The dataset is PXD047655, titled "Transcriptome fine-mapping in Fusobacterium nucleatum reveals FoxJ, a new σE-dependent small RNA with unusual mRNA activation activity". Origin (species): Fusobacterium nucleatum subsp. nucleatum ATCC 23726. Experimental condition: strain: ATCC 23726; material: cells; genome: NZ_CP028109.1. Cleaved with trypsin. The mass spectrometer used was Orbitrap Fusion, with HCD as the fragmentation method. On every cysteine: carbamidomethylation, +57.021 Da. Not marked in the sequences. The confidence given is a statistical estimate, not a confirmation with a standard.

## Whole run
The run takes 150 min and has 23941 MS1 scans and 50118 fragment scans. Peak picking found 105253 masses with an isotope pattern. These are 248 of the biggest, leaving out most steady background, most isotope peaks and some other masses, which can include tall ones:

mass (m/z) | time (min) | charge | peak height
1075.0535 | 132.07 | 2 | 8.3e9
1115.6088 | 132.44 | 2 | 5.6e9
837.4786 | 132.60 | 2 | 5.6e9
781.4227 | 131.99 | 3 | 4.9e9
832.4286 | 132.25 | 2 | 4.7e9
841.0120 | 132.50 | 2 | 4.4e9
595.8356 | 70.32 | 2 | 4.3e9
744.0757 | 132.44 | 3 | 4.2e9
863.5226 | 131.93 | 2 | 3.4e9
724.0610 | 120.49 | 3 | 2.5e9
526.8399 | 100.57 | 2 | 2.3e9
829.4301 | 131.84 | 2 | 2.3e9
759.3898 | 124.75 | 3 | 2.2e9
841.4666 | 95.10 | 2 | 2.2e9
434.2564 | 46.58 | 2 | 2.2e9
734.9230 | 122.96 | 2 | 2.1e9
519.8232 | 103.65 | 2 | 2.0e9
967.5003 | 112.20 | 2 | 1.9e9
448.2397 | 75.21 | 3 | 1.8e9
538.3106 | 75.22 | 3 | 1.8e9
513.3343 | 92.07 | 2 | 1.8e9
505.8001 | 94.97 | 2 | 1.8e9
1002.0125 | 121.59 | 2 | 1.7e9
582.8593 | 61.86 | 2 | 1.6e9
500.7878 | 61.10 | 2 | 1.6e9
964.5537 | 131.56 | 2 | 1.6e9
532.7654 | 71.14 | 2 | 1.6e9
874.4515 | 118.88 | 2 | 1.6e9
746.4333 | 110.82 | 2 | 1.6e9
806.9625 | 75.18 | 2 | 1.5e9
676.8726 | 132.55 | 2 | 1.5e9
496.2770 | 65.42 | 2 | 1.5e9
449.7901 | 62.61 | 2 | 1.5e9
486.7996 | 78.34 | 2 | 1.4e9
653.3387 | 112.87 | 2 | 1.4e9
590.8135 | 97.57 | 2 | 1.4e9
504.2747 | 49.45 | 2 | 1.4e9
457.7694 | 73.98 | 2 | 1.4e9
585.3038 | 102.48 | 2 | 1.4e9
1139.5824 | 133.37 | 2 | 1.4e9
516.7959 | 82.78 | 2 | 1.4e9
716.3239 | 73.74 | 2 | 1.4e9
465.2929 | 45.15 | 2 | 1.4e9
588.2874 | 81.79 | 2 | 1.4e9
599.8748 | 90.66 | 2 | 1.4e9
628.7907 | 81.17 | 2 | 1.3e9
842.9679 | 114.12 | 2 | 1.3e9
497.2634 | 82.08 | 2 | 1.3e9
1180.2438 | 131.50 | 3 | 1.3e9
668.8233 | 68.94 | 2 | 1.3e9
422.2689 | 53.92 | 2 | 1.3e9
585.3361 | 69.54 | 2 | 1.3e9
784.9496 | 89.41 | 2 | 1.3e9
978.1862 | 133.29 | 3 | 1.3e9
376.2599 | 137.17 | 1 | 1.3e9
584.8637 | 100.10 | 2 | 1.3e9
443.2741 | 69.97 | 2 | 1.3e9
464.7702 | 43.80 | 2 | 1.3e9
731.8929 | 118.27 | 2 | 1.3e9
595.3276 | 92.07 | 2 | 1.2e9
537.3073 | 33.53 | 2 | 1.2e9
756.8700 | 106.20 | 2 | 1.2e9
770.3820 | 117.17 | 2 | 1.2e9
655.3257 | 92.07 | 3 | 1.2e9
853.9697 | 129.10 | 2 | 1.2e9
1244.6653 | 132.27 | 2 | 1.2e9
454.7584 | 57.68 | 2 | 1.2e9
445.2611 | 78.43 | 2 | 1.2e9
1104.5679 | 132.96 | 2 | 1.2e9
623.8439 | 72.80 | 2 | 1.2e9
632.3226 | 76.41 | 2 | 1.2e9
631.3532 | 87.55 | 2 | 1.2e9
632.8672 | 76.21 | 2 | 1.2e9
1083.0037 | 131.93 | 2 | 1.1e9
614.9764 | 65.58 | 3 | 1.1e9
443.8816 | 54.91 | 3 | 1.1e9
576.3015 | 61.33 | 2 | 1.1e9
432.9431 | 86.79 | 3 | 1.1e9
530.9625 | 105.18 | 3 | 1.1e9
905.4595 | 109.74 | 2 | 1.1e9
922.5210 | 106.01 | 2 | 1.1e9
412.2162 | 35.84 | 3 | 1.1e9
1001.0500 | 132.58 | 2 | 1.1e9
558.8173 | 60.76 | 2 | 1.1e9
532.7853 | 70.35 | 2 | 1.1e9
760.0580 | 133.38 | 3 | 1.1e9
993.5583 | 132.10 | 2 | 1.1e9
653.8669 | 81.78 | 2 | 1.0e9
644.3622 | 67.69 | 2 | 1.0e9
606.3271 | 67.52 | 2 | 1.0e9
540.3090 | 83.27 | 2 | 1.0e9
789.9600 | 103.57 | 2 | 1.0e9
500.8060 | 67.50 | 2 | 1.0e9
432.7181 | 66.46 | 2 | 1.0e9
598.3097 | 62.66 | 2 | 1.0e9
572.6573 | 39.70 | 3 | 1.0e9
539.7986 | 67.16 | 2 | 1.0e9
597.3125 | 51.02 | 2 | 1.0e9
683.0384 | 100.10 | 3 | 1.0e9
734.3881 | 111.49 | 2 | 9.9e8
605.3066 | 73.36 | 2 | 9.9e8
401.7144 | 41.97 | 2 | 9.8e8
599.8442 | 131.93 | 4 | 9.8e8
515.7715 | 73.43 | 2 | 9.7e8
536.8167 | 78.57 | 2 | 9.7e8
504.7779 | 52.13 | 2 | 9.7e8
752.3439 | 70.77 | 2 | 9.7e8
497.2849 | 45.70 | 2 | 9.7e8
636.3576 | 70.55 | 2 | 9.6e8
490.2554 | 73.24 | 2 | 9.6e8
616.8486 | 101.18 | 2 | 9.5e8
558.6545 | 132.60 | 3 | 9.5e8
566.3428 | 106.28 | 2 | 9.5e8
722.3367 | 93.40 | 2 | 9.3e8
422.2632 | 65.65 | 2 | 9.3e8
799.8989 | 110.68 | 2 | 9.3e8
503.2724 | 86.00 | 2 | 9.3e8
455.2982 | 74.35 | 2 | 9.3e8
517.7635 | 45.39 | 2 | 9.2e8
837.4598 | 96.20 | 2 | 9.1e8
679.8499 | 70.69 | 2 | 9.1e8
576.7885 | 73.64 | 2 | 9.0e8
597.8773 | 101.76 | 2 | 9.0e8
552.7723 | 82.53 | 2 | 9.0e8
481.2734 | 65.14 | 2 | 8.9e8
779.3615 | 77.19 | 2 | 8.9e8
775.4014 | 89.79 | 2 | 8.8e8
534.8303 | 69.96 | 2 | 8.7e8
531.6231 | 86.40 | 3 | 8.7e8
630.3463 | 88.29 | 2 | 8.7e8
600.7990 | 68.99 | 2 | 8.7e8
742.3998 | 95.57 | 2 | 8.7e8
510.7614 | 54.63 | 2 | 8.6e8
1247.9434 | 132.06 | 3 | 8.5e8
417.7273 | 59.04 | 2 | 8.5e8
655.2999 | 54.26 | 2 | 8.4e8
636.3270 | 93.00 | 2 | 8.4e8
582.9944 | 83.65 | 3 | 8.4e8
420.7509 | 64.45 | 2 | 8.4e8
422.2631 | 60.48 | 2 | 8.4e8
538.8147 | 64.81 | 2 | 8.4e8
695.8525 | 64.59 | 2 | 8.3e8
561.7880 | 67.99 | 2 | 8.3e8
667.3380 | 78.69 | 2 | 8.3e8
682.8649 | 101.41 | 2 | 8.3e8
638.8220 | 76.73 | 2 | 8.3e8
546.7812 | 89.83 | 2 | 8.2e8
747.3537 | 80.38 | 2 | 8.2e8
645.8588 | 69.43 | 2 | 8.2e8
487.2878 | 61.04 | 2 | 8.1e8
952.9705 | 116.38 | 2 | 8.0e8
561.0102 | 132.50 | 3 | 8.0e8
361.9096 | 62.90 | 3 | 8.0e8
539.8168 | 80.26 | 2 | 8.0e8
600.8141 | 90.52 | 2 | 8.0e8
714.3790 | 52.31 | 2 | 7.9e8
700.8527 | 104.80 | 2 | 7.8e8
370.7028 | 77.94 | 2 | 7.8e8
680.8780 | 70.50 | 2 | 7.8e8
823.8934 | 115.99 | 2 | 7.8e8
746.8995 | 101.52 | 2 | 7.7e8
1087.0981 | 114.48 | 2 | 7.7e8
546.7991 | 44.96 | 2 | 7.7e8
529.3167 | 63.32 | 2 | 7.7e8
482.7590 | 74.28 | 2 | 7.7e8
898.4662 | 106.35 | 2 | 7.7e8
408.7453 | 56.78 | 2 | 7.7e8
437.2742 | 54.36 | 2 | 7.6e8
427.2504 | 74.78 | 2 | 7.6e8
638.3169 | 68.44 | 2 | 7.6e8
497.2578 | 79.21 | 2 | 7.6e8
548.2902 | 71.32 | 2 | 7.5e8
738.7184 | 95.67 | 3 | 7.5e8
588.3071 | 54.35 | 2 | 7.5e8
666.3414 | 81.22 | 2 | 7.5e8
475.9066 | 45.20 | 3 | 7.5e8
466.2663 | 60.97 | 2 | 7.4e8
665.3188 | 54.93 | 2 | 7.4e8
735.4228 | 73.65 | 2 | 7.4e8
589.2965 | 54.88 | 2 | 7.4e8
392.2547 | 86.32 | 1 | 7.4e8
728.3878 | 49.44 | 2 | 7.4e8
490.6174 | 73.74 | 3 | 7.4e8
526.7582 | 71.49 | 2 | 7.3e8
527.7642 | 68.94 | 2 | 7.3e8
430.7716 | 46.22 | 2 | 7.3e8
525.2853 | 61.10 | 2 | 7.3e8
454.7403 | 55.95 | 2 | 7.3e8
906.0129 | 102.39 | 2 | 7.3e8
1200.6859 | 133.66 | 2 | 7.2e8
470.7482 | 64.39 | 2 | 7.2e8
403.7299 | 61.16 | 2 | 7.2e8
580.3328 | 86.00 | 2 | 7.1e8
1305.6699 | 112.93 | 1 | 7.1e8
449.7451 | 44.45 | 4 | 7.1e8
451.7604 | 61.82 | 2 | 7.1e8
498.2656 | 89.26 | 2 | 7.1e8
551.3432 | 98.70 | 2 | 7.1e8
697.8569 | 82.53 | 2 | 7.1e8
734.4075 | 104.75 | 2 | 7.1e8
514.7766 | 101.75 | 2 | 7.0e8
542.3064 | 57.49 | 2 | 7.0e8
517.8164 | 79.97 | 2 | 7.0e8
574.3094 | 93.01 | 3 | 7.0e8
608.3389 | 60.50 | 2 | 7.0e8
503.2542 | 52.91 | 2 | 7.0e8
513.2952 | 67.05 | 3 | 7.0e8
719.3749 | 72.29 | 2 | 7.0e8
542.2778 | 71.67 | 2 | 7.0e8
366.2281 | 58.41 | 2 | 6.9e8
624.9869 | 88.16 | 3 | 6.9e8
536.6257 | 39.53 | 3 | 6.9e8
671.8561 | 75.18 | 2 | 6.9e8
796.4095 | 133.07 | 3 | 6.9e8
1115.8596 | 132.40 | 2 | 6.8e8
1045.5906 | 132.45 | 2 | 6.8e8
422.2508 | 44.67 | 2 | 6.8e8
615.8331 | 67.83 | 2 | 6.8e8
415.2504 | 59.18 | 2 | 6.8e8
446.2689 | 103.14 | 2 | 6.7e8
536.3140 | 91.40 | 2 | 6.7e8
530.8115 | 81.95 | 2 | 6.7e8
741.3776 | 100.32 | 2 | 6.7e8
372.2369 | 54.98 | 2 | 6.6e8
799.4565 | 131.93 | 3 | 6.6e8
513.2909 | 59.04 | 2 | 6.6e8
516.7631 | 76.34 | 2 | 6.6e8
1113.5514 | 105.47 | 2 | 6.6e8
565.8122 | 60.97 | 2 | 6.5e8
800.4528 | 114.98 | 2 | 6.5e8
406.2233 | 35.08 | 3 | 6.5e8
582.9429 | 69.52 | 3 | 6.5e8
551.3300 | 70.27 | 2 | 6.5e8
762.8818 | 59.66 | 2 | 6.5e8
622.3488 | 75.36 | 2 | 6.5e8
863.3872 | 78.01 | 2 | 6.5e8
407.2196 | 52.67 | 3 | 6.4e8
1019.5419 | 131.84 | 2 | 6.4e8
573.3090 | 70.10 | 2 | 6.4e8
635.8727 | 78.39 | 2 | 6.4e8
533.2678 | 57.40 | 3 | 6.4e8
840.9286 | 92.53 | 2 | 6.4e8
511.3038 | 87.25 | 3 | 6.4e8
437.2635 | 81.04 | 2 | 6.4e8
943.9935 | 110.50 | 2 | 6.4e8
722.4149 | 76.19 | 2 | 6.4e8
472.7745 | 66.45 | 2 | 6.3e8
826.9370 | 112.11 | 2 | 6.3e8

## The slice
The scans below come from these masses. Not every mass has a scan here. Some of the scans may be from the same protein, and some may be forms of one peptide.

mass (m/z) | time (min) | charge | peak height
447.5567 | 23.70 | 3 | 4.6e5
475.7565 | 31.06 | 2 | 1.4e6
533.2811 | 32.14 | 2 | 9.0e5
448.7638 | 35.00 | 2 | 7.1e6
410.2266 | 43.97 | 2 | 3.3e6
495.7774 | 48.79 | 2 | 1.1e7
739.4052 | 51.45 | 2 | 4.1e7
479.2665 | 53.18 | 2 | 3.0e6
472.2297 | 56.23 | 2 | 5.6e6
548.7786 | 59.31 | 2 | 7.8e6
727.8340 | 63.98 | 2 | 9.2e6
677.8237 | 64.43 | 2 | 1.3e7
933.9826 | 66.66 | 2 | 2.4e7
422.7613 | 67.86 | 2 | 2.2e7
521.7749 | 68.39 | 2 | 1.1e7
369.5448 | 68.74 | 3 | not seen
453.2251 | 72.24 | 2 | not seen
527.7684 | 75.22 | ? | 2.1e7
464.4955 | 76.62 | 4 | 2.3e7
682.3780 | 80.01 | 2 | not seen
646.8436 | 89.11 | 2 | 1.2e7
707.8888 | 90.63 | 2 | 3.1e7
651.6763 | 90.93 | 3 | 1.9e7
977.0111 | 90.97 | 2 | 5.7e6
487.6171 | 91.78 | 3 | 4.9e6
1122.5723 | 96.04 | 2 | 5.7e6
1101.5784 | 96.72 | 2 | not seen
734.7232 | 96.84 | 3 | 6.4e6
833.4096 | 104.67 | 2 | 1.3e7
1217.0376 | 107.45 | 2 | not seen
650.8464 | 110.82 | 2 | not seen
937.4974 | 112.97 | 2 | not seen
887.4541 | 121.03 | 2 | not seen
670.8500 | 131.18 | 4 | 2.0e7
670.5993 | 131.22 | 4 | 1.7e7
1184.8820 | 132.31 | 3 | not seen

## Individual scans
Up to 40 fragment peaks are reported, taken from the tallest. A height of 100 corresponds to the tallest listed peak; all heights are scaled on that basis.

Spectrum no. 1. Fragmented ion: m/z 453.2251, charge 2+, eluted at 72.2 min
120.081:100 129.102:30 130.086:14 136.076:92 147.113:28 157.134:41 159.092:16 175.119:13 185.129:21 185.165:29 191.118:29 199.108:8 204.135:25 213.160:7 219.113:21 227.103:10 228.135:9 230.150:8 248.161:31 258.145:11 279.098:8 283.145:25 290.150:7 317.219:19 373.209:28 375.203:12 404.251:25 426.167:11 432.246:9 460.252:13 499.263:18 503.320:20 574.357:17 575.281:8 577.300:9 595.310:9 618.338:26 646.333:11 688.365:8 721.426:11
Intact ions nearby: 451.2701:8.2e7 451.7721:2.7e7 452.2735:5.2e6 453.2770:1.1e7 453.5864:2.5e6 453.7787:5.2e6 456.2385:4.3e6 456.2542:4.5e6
Fragment matches:
147.113	y1 +K
204.135	y2 +G
317.219	y3 +L
432.246	y4 +D
595.310	y5 +Y
129.102	y1-H2O
130.086	y1-NH3
577.300	y5-H2O
283.145	a2
426.167	internal-FYD
120.081	imm F
136.076	imm Y
Proposed peptides:
#1 YFYDLGK (secure)
Probably mixed in: LAFAVGVTK, 2+, precursor 453.28. Ions: b2 185.129, y2 248.161, y4 404.251, y5 503.320, y6 574.357, y7 721.426

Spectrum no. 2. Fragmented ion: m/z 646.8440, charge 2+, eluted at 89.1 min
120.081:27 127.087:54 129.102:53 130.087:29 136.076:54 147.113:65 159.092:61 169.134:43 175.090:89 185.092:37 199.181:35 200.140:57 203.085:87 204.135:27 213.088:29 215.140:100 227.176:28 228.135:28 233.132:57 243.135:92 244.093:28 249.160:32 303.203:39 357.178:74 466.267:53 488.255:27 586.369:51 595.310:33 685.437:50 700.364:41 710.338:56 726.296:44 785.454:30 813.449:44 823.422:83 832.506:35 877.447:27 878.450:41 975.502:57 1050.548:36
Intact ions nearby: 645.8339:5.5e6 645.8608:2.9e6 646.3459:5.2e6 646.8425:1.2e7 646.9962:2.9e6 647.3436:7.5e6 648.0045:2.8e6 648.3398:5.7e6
Fragment matches:
147.113	y1 +K
303.203	y3 +GV
466.267	y4 +Y
595.310	y5 +E
710.338	y6 +D
823.422	y7 +L
1050.548	y9 +NI
243.135	b2 +IE
357.178	b3 +N
129.102	y1-H2O
130.087	y1-NH3
215.140	a2
136.076	imm Y
Proposed peptides:
#1 IENILDEYGVK (secure)

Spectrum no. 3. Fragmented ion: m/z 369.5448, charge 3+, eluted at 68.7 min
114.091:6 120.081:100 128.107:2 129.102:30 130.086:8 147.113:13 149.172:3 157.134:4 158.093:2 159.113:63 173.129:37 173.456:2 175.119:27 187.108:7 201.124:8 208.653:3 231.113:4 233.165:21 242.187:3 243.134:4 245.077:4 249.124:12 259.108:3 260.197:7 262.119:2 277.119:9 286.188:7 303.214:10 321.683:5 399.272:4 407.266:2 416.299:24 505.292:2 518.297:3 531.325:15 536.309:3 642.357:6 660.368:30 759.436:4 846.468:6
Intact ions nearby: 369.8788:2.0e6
Fragment matches:
175.119	y1 +R
303.214	y2 +K
416.299	y3 +L
208.653	y3²⁺
531.325	y4 +D
660.368	y5 +E
759.436	y6 +V
846.468	y7 +S
158.093	y1-NH3
286.188	y2-NH3
399.272	y3-NH3
642.357	y5-H2O
321.683	y5-H2O²⁺
233.165	a2
159.113	internal-SV-CO
173.129	internal-IS-CO
187.108	internal-SV
201.124	internal-IS
242.187	internal-LK
245.077	internal-ED
120.081	imm F
Proposed peptides:
#1 FISVEDLKR (secure)

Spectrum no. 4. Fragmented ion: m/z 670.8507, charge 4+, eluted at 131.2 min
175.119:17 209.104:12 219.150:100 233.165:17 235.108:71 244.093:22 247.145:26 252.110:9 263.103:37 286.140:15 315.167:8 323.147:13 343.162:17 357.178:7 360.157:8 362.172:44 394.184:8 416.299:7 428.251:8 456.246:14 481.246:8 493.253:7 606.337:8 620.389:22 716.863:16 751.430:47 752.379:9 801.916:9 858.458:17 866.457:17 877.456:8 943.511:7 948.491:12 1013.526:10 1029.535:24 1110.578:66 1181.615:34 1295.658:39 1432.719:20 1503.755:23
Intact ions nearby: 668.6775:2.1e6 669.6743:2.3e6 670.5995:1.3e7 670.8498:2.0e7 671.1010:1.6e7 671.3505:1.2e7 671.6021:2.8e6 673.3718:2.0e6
Fragment matches:
175.119	y1 +R
416.299	y3 +IK
620.389	y5 +GF
751.430	y6 +M
866.457	y7 +D
1013.526	y8 +F
1110.578	y9 +P
1181.615	y10 +A
1295.658	y11 +N
1432.719	y12 +H
716.863	y12²⁺
1503.755	y13 +A
752.379	y13²⁺
801.916	y14²⁺ +V
858.458	y15²⁺ +L
943.511	y17²⁺ +AV
1029.535	y19²⁺ +GD
247.145	b2 +FV
362.172	b3 +D
219.150	a2
209.104	internal-AH
235.108	internal-DF-CO
244.093	internal-GDA
252.110	internal-HN
263.103	internal-DF
286.140	internal-IGD
323.147	internal-AHN
343.162	internal-GDAV
357.178	internal-IGDA
360.157	internal-PFD
394.184	internal-AHNA
Proposed peptides:
#1 FVDFIGDAVLVAHNAPFDMGFIKR at M+1 (secure)

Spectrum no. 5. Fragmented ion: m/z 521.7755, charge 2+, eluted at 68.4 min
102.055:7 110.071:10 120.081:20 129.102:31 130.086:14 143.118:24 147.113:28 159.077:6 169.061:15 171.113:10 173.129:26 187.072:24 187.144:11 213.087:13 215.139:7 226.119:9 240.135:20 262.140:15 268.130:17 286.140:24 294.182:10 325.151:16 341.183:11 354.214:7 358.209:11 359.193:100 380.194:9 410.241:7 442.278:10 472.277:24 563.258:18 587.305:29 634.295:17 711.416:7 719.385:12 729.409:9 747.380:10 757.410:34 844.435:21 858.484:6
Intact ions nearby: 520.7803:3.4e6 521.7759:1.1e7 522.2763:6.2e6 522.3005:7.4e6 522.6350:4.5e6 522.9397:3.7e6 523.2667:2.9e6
Fragment matches:
147.113	y1 +K
262.140	y2 +D
359.193	y3 +P
472.277	y4 +L
587.305	y5 +D
757.410	y7 +GI
187.072	b2 +EG
286.140	b3 +V
129.102	y1-H2O
130.086	y1-NH3
341.183	y3-H2O
169.061	b2-H2O
268.130	b3-H2O
325.151	b4-H2O
102.055	a1
159.077	a2
143.118	internal-GI-CO
171.113	internal-GI
213.087	internal-PD
Proposed peptides:
#1 EGVGIDLPDK (secure)

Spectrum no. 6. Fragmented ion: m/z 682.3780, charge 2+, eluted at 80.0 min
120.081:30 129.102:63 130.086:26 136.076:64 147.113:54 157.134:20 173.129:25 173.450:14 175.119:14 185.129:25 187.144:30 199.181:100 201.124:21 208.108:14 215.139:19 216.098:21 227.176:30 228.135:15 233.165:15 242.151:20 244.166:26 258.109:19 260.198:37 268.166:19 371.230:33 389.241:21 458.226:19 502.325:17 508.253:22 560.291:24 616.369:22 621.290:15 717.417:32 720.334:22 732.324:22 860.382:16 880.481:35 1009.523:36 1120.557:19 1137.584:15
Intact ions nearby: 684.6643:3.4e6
Fragment matches:
147.113	y1 +K
260.198	y2 +I
389.241	y3 +E
502.325	y4 +I
616.369	y5 +N
717.417	y6 +T
880.481	y7 +Y
1009.523	y8 +E
1137.584	y9 +Q
227.176	b2 +LL
129.102	y1-H2O
130.086	y1-NH3
371.230	y3-H2O
1120.557	y9-NH3
560.291	y9-H2O²⁺
199.181	a2
216.098	internal-TN
228.135	internal-NI
242.151	internal-LQ
258.109	internal-QE
458.226	internal-TNIE
136.076	imm Y
Proposed peptides:
#1 LLQEYTNIEIK (secure)

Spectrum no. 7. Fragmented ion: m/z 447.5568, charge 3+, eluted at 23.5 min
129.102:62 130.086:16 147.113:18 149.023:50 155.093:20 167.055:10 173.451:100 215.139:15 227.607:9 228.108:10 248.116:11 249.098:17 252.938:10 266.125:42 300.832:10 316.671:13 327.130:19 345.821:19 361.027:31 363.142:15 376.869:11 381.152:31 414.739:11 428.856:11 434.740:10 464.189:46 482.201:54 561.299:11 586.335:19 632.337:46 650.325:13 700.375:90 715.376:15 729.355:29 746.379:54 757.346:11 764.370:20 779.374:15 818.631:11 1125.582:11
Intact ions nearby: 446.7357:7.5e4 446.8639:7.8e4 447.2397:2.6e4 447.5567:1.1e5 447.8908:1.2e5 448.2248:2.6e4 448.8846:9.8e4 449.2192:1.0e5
Fragment matches:
147.113	y1 +K
561.299	y4 +ERE
632.337	y5 +A
316.671	y5²⁺
746.379	y6 +N
266.125	b2 +HQ
381.152	b3 +D
482.201	b4 +T
129.102	y1-H2O
130.086	y1-NH3
729.355	y6-NH3
248.116	b2-H2O
249.098	b2-NH3
363.142	b3-H2O
464.189	b4-H2O
Proposed peptides:
#1 HQDTINAEREK (secure)

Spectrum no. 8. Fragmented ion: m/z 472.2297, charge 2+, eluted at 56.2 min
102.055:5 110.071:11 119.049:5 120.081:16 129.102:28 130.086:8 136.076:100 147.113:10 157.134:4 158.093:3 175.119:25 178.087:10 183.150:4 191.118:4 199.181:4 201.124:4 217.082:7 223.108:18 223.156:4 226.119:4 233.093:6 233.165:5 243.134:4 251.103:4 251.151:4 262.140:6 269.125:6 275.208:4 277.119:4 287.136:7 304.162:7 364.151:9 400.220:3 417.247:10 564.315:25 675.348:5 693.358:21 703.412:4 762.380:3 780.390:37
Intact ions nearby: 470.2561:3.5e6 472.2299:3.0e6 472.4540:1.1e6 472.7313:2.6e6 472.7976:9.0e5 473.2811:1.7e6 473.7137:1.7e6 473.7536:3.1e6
Fragment matches:
175.119	y1 +R
304.162	y2 +E
417.247	y3 +I
564.315	y4 +F
693.358	y5 +E
780.390	y6 +S
251.103	b2 +YS
158.093	y1-NH3
287.136	y2-NH3
400.220	y3-NH3
675.348	y5-H2O
762.380	y6-H2O
233.093	b2-H2O
223.108	a2
217.082	internal-SE
243.134	internal-IE
277.119	internal-EF
364.151	internal-SEF
102.055	imm E
120.081	imm F
136.076	imm Y
Proposed peptides:
#1 YSEFIER (secure)

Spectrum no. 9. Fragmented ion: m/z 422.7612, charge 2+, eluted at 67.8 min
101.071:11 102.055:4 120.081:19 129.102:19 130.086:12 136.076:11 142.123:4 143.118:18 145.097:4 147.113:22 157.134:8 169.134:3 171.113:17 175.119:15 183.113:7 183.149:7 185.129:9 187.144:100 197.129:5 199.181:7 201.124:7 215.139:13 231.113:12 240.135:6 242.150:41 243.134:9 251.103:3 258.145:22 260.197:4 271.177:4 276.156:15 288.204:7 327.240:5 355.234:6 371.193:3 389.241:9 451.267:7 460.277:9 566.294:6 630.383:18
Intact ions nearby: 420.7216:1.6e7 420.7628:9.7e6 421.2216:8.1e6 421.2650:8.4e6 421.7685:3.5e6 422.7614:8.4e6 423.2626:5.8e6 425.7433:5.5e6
Fragment matches:
147.113	y1 +K
276.156	y2 +E
389.241	y3 +L
460.277	y4 +A
630.383	y6 +GL
215.139	b2 +TL
129.102	y1-H2O
130.086	y1-NH3
258.145	y2-H2O
197.129	b2-H2O
187.144	a2
143.118	internal-LG-CO
157.134	internal-LA-CO
171.113	internal-LG
185.129	internal-LA
242.150	internal-GLA
243.134	internal-LE
355.234	internal-LGLA
102.055	imm E
Proposed peptides:
#1 TLGLALEK (secure)

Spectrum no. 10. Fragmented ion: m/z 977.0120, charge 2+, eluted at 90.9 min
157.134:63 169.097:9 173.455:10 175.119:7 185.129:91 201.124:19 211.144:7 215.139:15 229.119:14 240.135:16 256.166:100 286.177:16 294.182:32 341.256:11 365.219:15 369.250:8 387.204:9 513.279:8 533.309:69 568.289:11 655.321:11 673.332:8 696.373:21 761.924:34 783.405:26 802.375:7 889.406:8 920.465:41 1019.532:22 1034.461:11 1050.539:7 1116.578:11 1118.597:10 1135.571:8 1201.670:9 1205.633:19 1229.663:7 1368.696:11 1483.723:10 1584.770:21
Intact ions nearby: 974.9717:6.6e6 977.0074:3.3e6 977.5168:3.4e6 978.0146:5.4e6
Fragment matches:
294.182	y2 +FK
365.219	y3 +A
533.309	y5 +PA
696.373	y6 +Y
783.405	y7 +S
920.465	y8 +H
1019.532	y9 +V
1118.597	y10 +V
1205.633	y11 +S
1368.696	y12 +Y
1483.723	y13 +D
1584.770	y14 +T
185.129	b2 +AI
256.166	b3 +A
369.250	b4 +I
157.134	a2
341.256	a4
169.097	internal-PA
215.139	internal-IT
240.135	internal-PAA
286.177	internal-AIT
387.204	internal-PAAF
Proposed peptides:
#1 AIAITDYSVVHSYPAAFK (secure)

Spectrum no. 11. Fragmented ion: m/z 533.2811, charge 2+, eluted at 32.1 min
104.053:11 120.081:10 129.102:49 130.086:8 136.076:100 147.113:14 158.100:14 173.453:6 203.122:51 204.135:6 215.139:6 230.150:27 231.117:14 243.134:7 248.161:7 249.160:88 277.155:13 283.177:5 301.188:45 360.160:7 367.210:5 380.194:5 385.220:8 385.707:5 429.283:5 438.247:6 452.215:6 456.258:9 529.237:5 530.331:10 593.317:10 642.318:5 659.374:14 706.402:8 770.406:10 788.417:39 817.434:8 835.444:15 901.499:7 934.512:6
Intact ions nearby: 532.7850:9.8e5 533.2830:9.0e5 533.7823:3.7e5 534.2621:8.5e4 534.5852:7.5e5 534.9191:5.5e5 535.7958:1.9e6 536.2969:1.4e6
Fragment matches:
147.113	y1 +K
248.161	y2 +T
385.220	y3 +H
456.258	y4 +A
593.317	y5 +H
706.402	y6 +L
835.444	y7 +E
934.512	y8 +V
231.117	b2 +MV
360.160	b3 +E
129.102	y1-H2O
130.086	y1-NH3
230.150	y2-H2O
367.210	y3-H2O
438.247	y4-H2O
817.434	y7-H2O
203.122	a2
380.194	internal-ELH
104.053	imm M
Proposed peptides:
#1 MVELHAHTK (secure)
Probably mixed in: YLEETKPGK, 2+, precursor 532.78. Ions: y2 204.135, b2 277.155, y3 301.188, y4 429.283, y5 530.331, y6 659.374, y7 788.417, y8 901.499

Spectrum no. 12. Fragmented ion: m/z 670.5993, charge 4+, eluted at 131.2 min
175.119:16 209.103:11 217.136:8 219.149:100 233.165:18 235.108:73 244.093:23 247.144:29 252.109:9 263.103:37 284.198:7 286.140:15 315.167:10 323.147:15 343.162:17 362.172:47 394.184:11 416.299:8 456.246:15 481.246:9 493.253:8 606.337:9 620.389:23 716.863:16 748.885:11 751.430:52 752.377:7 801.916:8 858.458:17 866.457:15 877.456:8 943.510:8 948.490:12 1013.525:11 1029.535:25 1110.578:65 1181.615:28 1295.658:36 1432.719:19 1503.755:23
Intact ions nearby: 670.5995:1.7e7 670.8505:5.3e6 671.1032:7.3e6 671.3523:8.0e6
Fragment matches:
175.119	y1 +R
416.299	y3 +IK
620.389	y5 +GF
751.430	y6 +M
866.457	y7 +D
1013.525	y8 +F
1110.578	y9 +P
1181.615	y10 +A
1295.658	y11 +N
1432.719	y12 +H
716.863	y12²⁺
1503.755	y13 +A
752.377	y13²⁺
801.916	y14²⁺ +V
858.458	y15²⁺ +L
943.510	y17²⁺ +AV
1029.535	y19²⁺ +GD
247.144	b2 +FV
362.172	b3 +D
219.149	a2
209.103	internal-AH
235.108	internal-DF-CO
244.093	internal-GDA
252.109	internal-HN
263.103	internal-DF
284.198	internal-AVL
286.140	internal-IGD
323.147	internal-AHN
343.162	internal-GDAV
394.184	internal-AHNA
Proposed peptides:
#1 FVDFIGDAVLVAHNAPFDMGFIKR (secure)

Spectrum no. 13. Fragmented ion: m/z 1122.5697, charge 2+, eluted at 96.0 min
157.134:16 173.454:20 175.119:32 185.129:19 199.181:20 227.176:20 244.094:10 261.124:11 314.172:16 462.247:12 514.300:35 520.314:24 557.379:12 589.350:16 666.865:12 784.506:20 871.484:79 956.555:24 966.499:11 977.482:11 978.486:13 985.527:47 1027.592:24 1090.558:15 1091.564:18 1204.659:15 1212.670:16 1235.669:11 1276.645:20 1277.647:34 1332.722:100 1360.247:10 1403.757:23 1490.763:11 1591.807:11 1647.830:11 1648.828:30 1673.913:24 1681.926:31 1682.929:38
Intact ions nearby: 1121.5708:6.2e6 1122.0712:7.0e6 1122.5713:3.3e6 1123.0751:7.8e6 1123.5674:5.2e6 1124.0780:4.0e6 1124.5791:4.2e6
Fragment matches:
175.119	y1 +R
977.482	y8
1090.558	y9 +L
1276.645	y10 +W
1647.830	y14
966.499	b10
978.486	y8 isotope
1091.564	y9 isotope
1277.647	y10 isotope
1648.828	y14 isotope
Proposed peptides:
#1 ISGLSHGTNVWLNNAQEFVR at M+2 (uncertain)
#2 ISGLSHGTN[Deamidated]VWLNNAQEFVR at M+1 (outside chance)
The extra dalton could be deamidation or an isotope peak.

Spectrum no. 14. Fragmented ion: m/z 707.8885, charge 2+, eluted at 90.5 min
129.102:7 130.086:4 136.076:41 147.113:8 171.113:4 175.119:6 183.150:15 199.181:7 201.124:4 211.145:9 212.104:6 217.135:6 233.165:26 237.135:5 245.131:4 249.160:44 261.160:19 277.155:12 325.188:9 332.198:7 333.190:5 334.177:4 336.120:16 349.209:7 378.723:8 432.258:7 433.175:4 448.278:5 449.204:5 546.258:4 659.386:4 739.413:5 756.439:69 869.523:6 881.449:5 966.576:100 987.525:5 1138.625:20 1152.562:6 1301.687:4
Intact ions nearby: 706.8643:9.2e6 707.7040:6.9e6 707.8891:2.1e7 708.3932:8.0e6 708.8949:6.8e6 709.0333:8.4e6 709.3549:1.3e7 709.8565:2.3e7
Fragment matches:
175.119	y1 +R
333.190	y3 +SA
432.258	y4 +V
659.386	y6 +NI
756.439	y7 +P
378.723	y7²⁺
869.523	y8 +L
966.576	y9 +P
1138.625	y11 +GD
1301.687	y12 +Y
277.155	b2 +IY
334.177	b3 +G
449.204	b4 +D
546.258	b5 +P
739.413	y7-NH3
249.160	a2
183.150	internal-PL-CO
211.145	internal-PL
212.104	internal-PN
325.188	internal-LPN
336.120	internal-YGD
433.175	internal-YGDP
136.076	imm Y
Proposed peptides:
#1 IYGDPLPNIVSAR (secure)

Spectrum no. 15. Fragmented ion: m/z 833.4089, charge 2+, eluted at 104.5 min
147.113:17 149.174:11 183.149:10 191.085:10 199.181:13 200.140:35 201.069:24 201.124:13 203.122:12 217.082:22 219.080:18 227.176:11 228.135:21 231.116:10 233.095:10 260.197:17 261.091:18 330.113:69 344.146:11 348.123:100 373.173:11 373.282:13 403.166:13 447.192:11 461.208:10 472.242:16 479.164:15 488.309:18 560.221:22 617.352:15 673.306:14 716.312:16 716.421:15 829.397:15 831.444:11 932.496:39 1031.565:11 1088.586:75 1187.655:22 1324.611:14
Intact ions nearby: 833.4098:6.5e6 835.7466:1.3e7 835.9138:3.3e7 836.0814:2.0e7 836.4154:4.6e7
Fragment matches:
147.113	y1 +K
260.197	y2 +I
373.282	y3 +I
488.309	y4 +D
617.352	y5 +E
716.421	y6 +V
831.444	y7 +D
932.496	y8 +T
1031.565	y9 +V
1088.586	y10 +G
1187.655	y11 +V
219.080	b2 +MS
348.123	b3 +E
479.164	b4 +M
201.069	b2-H2O
330.113	b3-H2O
560.221	b5-H2O
716.312	b7-H2O
191.085	a2
199.181	internal-II-CO
201.124	internal-VT
203.122	internal-MV-CO
217.082	internal-SE
227.176	internal-II
231.116	internal-MV
233.095	internal-EM-CO
261.091	internal-EM
344.146	internal-DVE
373.173	internal-GVTD
447.192	internal-SEMV
Proposed peptides:
#1 MSEMVGVTDVEDIIK (uncertain)
#2 MSEMVGVTDVEDLIK (uncertain)
I/L variants: identical fragment masses.

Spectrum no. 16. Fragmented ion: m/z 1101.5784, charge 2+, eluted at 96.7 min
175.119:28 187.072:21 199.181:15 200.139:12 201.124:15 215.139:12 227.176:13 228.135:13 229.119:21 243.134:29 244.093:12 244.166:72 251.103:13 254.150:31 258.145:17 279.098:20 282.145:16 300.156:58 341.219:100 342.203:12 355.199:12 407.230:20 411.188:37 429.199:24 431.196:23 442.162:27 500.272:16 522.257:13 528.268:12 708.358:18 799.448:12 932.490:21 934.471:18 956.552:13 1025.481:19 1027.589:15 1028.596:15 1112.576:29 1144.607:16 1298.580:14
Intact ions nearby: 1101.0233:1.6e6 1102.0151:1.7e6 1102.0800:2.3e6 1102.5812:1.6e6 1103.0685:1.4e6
Fragment matches:
244.166	y2 +PK
341.219	y3 +P
934.471	y8
1144.607	y10 +PI
300.156	b3 +IAD
431.196	b4 +M
282.145	b3-H2O
258.145	internal-SGI
Proposed peptides:
#1 IADMIESGIKPIPEGFYPPK (probable)

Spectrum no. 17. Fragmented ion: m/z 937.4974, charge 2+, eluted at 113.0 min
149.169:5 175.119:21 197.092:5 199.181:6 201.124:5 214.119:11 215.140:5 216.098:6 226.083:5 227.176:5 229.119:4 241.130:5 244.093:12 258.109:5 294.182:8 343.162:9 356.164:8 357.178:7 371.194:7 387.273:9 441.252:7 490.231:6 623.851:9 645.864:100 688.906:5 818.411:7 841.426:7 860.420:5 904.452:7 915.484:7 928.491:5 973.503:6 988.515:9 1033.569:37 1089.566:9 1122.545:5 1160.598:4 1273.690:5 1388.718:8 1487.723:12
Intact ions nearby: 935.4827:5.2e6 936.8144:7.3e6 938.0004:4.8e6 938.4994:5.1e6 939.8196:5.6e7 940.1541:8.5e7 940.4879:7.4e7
Fragment matches:
175.119	y1 +R
387.273	y3 +LV
1033.569	y9
645.864	y11²⁺ +TR
356.164	b3 +[Gln->pyro-Glu]-QML
841.426	b7
1487.723	b13
1273.690	y11-NH3
1388.718	y12-NH3
928.491	parent-H2O²⁺
199.181	internal-LI-CO
201.124	internal-ID-CO
227.176	internal-LI
229.119	internal-ID
Proposed peptides:
#1 [Gln->pyro-Glu]-QMLIDTRPTTFAELVR (probable)

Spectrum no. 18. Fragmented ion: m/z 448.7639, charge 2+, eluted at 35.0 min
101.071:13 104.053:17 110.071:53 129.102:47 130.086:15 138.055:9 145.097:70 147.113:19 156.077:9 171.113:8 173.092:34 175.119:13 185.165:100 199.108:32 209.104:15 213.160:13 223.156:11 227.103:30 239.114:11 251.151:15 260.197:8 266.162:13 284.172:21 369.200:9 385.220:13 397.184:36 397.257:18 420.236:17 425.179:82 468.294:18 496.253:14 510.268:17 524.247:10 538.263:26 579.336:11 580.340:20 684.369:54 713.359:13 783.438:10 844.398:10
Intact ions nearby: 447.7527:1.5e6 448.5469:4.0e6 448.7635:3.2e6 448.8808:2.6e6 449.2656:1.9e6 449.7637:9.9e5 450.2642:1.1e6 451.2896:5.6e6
Fragment matches:
147.113	y1 +K
260.197	y2 +I
397.257	y3 +H
468.294	y4 +A
684.369	y6 +SE
783.438	y7 +V
213.160	b2 +LV
129.102	y1-H2O
130.086	y1-NH3
185.165	a2
425.179	internal-SEAH
110.071	imm H
Proposed peptides:
#1 LVSEAHIK (secure)

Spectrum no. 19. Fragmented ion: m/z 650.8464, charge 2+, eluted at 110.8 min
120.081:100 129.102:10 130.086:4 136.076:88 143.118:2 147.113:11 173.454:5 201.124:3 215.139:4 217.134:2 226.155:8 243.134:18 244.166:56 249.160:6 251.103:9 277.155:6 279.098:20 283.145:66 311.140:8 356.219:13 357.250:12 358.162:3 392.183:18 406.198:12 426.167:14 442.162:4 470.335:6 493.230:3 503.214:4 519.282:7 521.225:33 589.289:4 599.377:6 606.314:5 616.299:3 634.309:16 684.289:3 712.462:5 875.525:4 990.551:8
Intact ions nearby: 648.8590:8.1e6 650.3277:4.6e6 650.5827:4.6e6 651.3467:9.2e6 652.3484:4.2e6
Fragment matches:
147.113	y1 +K
244.166	y2 +P
357.250	y3 +L
470.335	y4 +L
599.377	y5 +E
712.462	y6 +I
875.525	y7 +Y
990.551	y8 +D
311.140	b2 +FY
426.167	b3 +D
129.102	y1-H2O
130.086	y1-NH3
226.155	y2-H2O
283.145	a2
215.139	internal-IE-CO
243.134	internal-IE
249.160	internal-YI-CO
251.103	internal-YD-CO
277.155	internal-YI
279.098	internal-YD
356.219	internal-IEL
392.183	internal-DYI
406.198	internal-YIE
442.162	internal-YDY
519.282	internal-YIEL
521.225	internal-DYIE
120.081	imm F
136.076	imm Y
Proposed peptides:
#1 FYDYIELLPK (secure)

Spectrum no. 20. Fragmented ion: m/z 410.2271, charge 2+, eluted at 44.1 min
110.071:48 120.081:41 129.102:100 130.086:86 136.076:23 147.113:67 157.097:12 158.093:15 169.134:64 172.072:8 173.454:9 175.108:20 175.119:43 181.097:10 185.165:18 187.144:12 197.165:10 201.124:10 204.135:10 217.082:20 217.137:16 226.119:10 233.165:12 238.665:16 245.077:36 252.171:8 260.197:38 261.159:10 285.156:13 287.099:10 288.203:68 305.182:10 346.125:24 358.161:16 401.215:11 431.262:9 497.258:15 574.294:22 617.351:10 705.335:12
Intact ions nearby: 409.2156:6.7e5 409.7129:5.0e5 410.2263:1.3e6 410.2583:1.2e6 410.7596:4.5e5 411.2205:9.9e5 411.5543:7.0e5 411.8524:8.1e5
Fragment matches:
147.113	y1 +K
260.197	y2 +L
617.351	y5 +DEI
129.102	y1-H2O
130.086	y1-NH3
175.108	a2
401.215	parent-H2O²⁺
346.125	internal-TDE
358.161	internal-DEI
Proposed peptides:
#1 TTDEILK (uncertain)
#2 TTDELLK (uncertain)
I/L variants: identical fragment masses.

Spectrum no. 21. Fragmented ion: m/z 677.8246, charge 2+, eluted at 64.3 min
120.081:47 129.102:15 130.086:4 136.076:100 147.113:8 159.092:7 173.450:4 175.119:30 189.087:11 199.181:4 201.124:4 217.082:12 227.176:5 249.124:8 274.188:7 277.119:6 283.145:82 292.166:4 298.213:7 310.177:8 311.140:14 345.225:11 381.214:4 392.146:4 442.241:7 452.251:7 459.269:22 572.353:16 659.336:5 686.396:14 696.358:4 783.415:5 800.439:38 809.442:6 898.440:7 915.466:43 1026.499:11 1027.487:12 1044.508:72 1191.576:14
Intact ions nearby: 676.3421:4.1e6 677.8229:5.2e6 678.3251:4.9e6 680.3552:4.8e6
Fragment matches:
175.119	y1 +R
274.188	y2 +V
345.225	y3 +A
459.269	y4 +N
572.353	y5 +L
686.396	y6 +N
800.439	y7 +N
915.466	y8 +D
1044.508	y9 +E
1191.576	y10 +F
311.140	b2 +YF
442.241	y4-NH3
783.415	y7-NH3
898.440	y8-NH3
1026.499	y9-H2O
1027.487	y9-NH3
283.145	a2
249.124	internal-FE-CO
277.119	internal-FE
392.146	internal-FED
120.081	imm F
136.076	imm Y
Proposed peptides:
#1 YFEDNNLNAVR (secure)

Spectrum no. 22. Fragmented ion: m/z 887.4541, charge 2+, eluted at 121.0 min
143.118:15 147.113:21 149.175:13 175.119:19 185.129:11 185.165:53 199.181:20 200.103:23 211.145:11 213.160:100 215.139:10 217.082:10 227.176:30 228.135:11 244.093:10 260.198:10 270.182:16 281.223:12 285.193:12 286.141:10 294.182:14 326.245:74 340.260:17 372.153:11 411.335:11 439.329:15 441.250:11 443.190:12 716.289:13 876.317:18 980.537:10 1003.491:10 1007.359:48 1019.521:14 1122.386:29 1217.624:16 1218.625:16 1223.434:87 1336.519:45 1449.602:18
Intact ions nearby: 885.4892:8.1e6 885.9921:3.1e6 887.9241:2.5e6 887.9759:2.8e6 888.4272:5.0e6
Fragment matches:
175.119	y1 +R
1217.624	y10
244.093	b2 +NE
372.153	b3 +Q
443.190	b4 +A
1218.625	y10 isotope
Proposed peptides:
#1 NEQAICEIVVELEAR at M+1 (uncertain)

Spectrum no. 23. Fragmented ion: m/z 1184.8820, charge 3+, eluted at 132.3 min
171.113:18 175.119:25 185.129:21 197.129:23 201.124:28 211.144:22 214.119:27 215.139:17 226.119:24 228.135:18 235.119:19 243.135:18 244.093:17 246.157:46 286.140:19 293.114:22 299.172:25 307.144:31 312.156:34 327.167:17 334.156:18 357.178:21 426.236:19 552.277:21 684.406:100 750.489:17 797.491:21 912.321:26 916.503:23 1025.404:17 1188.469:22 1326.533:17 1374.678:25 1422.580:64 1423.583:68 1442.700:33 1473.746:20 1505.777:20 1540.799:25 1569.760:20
Fragment matches:
307.144	y2 +CK
912.321	y7
1025.404	y8 +I
1188.469	y9 +Y
1422.580	y11 +PH
226.119	b3-H2O
1423.583	y11 isotope
Proposed peptides:
#1 GSVGSSLVAFMMGITEVNALYPHYICDNSECK at M+3 (uncertain)

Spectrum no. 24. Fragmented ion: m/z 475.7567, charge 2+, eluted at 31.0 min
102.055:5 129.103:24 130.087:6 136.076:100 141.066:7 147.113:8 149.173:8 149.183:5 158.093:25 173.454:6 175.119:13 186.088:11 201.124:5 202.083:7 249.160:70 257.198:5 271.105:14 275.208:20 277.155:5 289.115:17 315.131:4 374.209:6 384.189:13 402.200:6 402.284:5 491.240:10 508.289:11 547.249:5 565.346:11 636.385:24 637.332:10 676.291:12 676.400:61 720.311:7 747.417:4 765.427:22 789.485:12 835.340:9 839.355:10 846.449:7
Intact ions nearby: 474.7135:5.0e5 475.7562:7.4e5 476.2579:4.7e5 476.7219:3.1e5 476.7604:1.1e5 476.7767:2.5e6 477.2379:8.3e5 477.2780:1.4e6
Fragment matches:
147.113	y1 +K
402.284	y3 +VR
565.346	y4 +Y
636.385	y5 +A
765.427	y6 +E
186.088	b2 +NA
315.131	b3 +E
129.103	y1-H2O
130.087	y1-NH3
747.417	y6-H2O
374.209	y6-H2O²⁺
158.093	a2
102.055	imm E
136.076	imm Y
Proposed peptides:
#1 NAEAYVRK (secure)

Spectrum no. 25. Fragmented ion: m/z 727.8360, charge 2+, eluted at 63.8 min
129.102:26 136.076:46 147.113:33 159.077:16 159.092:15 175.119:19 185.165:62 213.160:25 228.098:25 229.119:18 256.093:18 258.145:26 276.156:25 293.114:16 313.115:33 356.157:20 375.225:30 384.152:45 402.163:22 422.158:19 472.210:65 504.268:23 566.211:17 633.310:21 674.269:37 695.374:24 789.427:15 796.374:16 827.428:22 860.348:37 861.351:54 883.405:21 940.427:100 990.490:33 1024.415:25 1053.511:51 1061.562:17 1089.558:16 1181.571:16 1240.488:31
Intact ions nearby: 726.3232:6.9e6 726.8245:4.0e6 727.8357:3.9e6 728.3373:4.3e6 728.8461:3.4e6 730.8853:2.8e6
Fragment matches:
147.113	y1 +K
276.156	y2 +E
375.225	y3 +V
504.268	y4 +E
633.310	y5 +E
796.374	y6 +Y
883.405	y7 +S
940.427	y8 +G
1053.511	y9 +L
1181.571	y11 +GA
402.163	b5
129.102	y1-H2O
258.145	y2-H2O
256.093	b3-H2O
313.115	b4-H2O
384.152	b5-H2O
159.077	internal-GT
229.119	internal-EV
293.114	internal-YE
422.158	internal-YEE
136.076	imm Y
Proposed peptides:
#1 DGTGALGSYEEVEK (secure)

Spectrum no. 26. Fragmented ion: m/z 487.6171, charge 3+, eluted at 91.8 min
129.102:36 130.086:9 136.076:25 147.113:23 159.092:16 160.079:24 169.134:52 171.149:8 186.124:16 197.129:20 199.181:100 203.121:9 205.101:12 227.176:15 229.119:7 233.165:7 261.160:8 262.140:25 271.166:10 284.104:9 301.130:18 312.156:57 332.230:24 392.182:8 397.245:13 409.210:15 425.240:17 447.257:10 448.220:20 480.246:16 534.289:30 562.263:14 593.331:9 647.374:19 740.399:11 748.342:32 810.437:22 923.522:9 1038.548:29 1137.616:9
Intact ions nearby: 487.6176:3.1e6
Fragment matches:
147.113	y1 +K
332.230	y3 +GK
447.257	y4 +D
534.289	y5 +S
647.374	y6 +L
810.437	y7 +Y
923.522	y8 +I
1038.548	y9 +D
1137.616	y10 +V
227.176	b2 +LL
129.102	y1-H2O
130.086	y1-NH3
199.181	a2
312.156	internal-PVD
392.182	internal-DIY
425.240	internal-LPVD
136.076	imm Y
Proposed peptides:
#1 LLPVDIYLSDGKK (secure)
Probably mixed in: MTFLAFDK, 2+, precursor 486.75. Ions: y2 262.140, y3 409.210, y4 480.246, y5 593.331, y6 740.399

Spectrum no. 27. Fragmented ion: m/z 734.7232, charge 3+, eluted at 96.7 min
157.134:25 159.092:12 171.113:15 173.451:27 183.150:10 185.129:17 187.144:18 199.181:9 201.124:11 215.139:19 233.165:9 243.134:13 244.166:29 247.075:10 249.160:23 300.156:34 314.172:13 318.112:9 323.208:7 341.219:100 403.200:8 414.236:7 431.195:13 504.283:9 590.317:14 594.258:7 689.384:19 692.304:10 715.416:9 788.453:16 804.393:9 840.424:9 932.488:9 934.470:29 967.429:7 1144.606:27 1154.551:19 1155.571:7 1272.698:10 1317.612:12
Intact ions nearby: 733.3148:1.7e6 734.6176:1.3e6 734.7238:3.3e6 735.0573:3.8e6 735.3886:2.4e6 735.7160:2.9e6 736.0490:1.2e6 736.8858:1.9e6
The same neutral mass as scan 16, at another charge and at about the same time. The peaks in common include that scan's b3, b4, y2, y3, y8 and y10.
Fragment matches:
244.166	y2 +PK
341.219	y3 +P
171.113	y3²⁺
504.283	y4 +Y
934.470	y8
1144.606	y10 +PI
1272.698	y11 +K
185.129	b2 +IA
300.156	b3 +D
431.195	b4 +M
323.208	y3-H2O
157.134	a2
403.200	a4
215.139	internal-IE-CO
243.134	internal-IE
247.075	internal-DM
318.112	internal-ADM
594.258	internal-PEGFY
Proposed peptides:
#1 IADMIESGIKPIPEGFYPPK (probable)

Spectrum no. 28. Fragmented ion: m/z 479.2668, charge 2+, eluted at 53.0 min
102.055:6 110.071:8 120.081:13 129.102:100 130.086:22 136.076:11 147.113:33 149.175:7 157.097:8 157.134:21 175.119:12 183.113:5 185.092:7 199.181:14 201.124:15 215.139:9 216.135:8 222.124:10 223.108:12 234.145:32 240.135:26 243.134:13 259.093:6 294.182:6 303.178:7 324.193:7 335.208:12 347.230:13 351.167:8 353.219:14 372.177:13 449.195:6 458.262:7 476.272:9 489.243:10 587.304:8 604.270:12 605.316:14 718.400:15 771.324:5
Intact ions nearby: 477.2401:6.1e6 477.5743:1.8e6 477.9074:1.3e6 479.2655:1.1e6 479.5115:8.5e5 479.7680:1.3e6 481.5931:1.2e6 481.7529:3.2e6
Fragment matches:
147.113	y1 +K
234.145	y2 +S
347.230	y3 +L
476.272	y4 +E
605.316	y5 +E
718.400	y6 +L
240.135	b2 +[Gln->pyro-Glu]-QK
353.219	b3 +L
129.102	y1-H2O
130.086	y1-NH3
216.135	y2-H2O
458.262	y4-H2O
587.304	y5-H2O
222.124	b2-H2O
223.108	b2-NH3
335.208	b3-H2O
183.113	internal-LS-H2O
201.124	internal-LS
215.139	internal-LE-CO
243.134	internal-LE
259.093	internal-EE
372.177	internal-LEE
102.055	imm E
Proposed peptides:
#1 [Gln->pyro-Glu]-QKLEELSK (secure)

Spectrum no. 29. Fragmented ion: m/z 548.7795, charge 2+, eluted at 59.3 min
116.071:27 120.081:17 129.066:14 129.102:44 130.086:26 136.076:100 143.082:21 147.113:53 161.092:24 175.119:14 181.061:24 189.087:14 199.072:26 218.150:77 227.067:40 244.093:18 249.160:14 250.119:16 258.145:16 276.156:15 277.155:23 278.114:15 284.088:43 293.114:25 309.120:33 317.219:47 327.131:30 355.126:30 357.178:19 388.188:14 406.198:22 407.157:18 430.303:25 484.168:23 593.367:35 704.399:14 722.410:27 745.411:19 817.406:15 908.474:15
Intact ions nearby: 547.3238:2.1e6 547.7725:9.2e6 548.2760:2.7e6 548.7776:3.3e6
Fragment matches:
147.113	y1 +K
276.156	y2 +E
745.411	y6
908.474	y7 +Y
189.087	b2 +ST
129.102	y1-H2O
130.086	y1-NH3
258.145	y2-H2O
161.092	a2
357.178	internal-NEL
407.157	internal-YNE
136.076	imm Y
Proposed peptides:
#1 STYNELIEK (secure)

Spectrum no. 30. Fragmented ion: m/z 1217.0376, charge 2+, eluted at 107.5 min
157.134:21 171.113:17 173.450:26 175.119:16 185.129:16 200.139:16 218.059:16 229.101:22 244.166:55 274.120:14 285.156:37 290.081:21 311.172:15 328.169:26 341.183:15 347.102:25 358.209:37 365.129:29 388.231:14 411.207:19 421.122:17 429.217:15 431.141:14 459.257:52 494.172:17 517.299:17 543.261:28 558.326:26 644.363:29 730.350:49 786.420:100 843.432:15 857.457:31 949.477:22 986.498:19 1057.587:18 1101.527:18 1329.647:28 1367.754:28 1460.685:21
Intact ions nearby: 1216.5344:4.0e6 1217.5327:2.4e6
Fragment matches:
244.166	y2 +PK
358.209	y3 +N
459.257	y4 +T
558.326	y5 +V
786.420	y7 +PM
857.457	y8 +A
986.498	y9 +E
1101.527	y10 +D
1329.647	y12 +ID
1460.685	y13 +M
185.129	b2 +AI
341.183	y3-NH3
157.134	a2
218.059	internal-GC
229.101	internal-PM
290.081	internal-CE
328.169	internal-PMV
347.102	internal-GCE
365.129	internal-FGC
421.122	internal-CEM
429.217	internal-PMVT
431.141	internal-DDEA
494.172	internal-FGCE
543.261	internal-PMVTN
Proposed peptides:
#1 AIFGCEMYMIDDEAPMVTNPK at M+1 (secure)

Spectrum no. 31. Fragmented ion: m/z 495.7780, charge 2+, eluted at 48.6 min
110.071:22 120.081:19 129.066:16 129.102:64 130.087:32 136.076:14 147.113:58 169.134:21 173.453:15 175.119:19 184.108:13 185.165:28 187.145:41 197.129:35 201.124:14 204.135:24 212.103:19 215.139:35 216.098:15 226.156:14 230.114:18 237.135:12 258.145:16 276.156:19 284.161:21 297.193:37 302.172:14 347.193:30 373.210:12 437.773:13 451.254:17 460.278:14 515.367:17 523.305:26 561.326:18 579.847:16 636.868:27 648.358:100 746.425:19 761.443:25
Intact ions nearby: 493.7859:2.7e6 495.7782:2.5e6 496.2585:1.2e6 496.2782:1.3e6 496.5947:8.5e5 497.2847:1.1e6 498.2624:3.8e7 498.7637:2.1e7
Fragment matches:
147.113	y1 +K
276.156	y2 +E
347.193	y3 +A
460.278	y4 +L
561.326	y5 +T
648.358	y6 +S
761.443	y7 +I
129.066	b2 +AG
230.114	b3 +T
129.102	y1-H2O
130.087	y1-NH3
258.145	y2-H2O
451.254	y9-H2O²⁺
212.103	b3-H2O
284.161	internal-TIS-H2O
302.172	internal-TIS
373.210	internal-STLA
Proposed peptides:
#1 AGTISTLAEK (secure)

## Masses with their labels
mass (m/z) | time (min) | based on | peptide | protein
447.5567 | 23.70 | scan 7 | HQDTINAEREK | polC
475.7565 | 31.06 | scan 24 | NAEAYVRK | polC
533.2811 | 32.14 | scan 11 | MVELHAHTK | polC
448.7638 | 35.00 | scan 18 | LVSEAHIK | polC
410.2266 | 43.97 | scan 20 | TTDEILK (I or L uncertain) | a variant or close relative of polC
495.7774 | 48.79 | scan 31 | AGTISTLAEK | polC
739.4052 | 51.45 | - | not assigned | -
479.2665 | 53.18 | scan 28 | [Gln->pyro-Glu]-QKLEELSK | polC
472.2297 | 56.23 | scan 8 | YSEFIER | polC
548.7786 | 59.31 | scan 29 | STYNELIEK | polC
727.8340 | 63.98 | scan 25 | DGTGALGSYEEVEK | polC
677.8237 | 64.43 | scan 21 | YFEDNNLNAVR | polC
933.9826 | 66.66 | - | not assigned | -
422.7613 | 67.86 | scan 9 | TLGLALEK | polC
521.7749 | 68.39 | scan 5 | EGVGIDLPDK | polC
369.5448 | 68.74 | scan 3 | FISVEDLKR | polC
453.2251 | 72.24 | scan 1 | YFYDLGK | polC
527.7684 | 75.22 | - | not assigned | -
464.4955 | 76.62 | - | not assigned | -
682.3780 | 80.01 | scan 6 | LLQEYTNIEIK | polC
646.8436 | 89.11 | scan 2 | IENILDEYGVK | polC
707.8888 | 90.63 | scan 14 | IYGDPLPNIVSAR | polC
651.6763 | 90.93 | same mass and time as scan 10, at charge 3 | AIAITDYSVVHSYPAAFK | polC
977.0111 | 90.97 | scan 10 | AIAITDYSVVHSYPAAFK | polC
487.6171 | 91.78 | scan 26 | LLPVDIYLSDGKK | polC
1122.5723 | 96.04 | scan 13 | ISGLSHGTNVWLNNAQEFVR at M+2 (uncertain) | polC, if the peptide is right
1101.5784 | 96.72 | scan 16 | IADMIESGIKPIPEGFYPPK | polC
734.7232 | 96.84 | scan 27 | IADMIESGIKPIPEGFYPPK | polC
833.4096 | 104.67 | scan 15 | MSEMVGVTDVEDIIK (I or L uncertain) | polC
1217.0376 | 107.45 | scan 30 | AIFGCEMYMIDDEAPMVTNPK at M+1 | polC
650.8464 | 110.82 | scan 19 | FYDYIELLPK | polC
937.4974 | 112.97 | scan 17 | [Gln->pyro-Glu]-QMLIDTRPTTFAELVR | polC
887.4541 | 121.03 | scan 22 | NEQAICEIVVELEAR at M+1 (uncertain) | polC, if the peptide is right
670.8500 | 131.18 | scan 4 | FVDFIGDAVLVAHNAPFDMGFIKR at M+1 | polC
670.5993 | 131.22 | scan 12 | FVDFIGDAVLVAHNAPFDMGFIKR | polC
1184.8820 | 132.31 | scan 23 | GSVGSSLVAFMMGITEVNALYPHYICDNSECK at M+3 (uncertain) | polC, if the peptide is right

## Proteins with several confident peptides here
- Scans 1, 2, 3, 4, 5, 6, 7, 8, 9, 10, 11, 12, 14, 15, 16, 17, 18, 19, 20, 21, 24, 25, 26, 27, 28, 29, 30 and 31: 26 peptides of DNA polymerase III PolC-type (polC, D5RFY0) or of its close relatives. Scans 13, 22 and 23 may belong here too.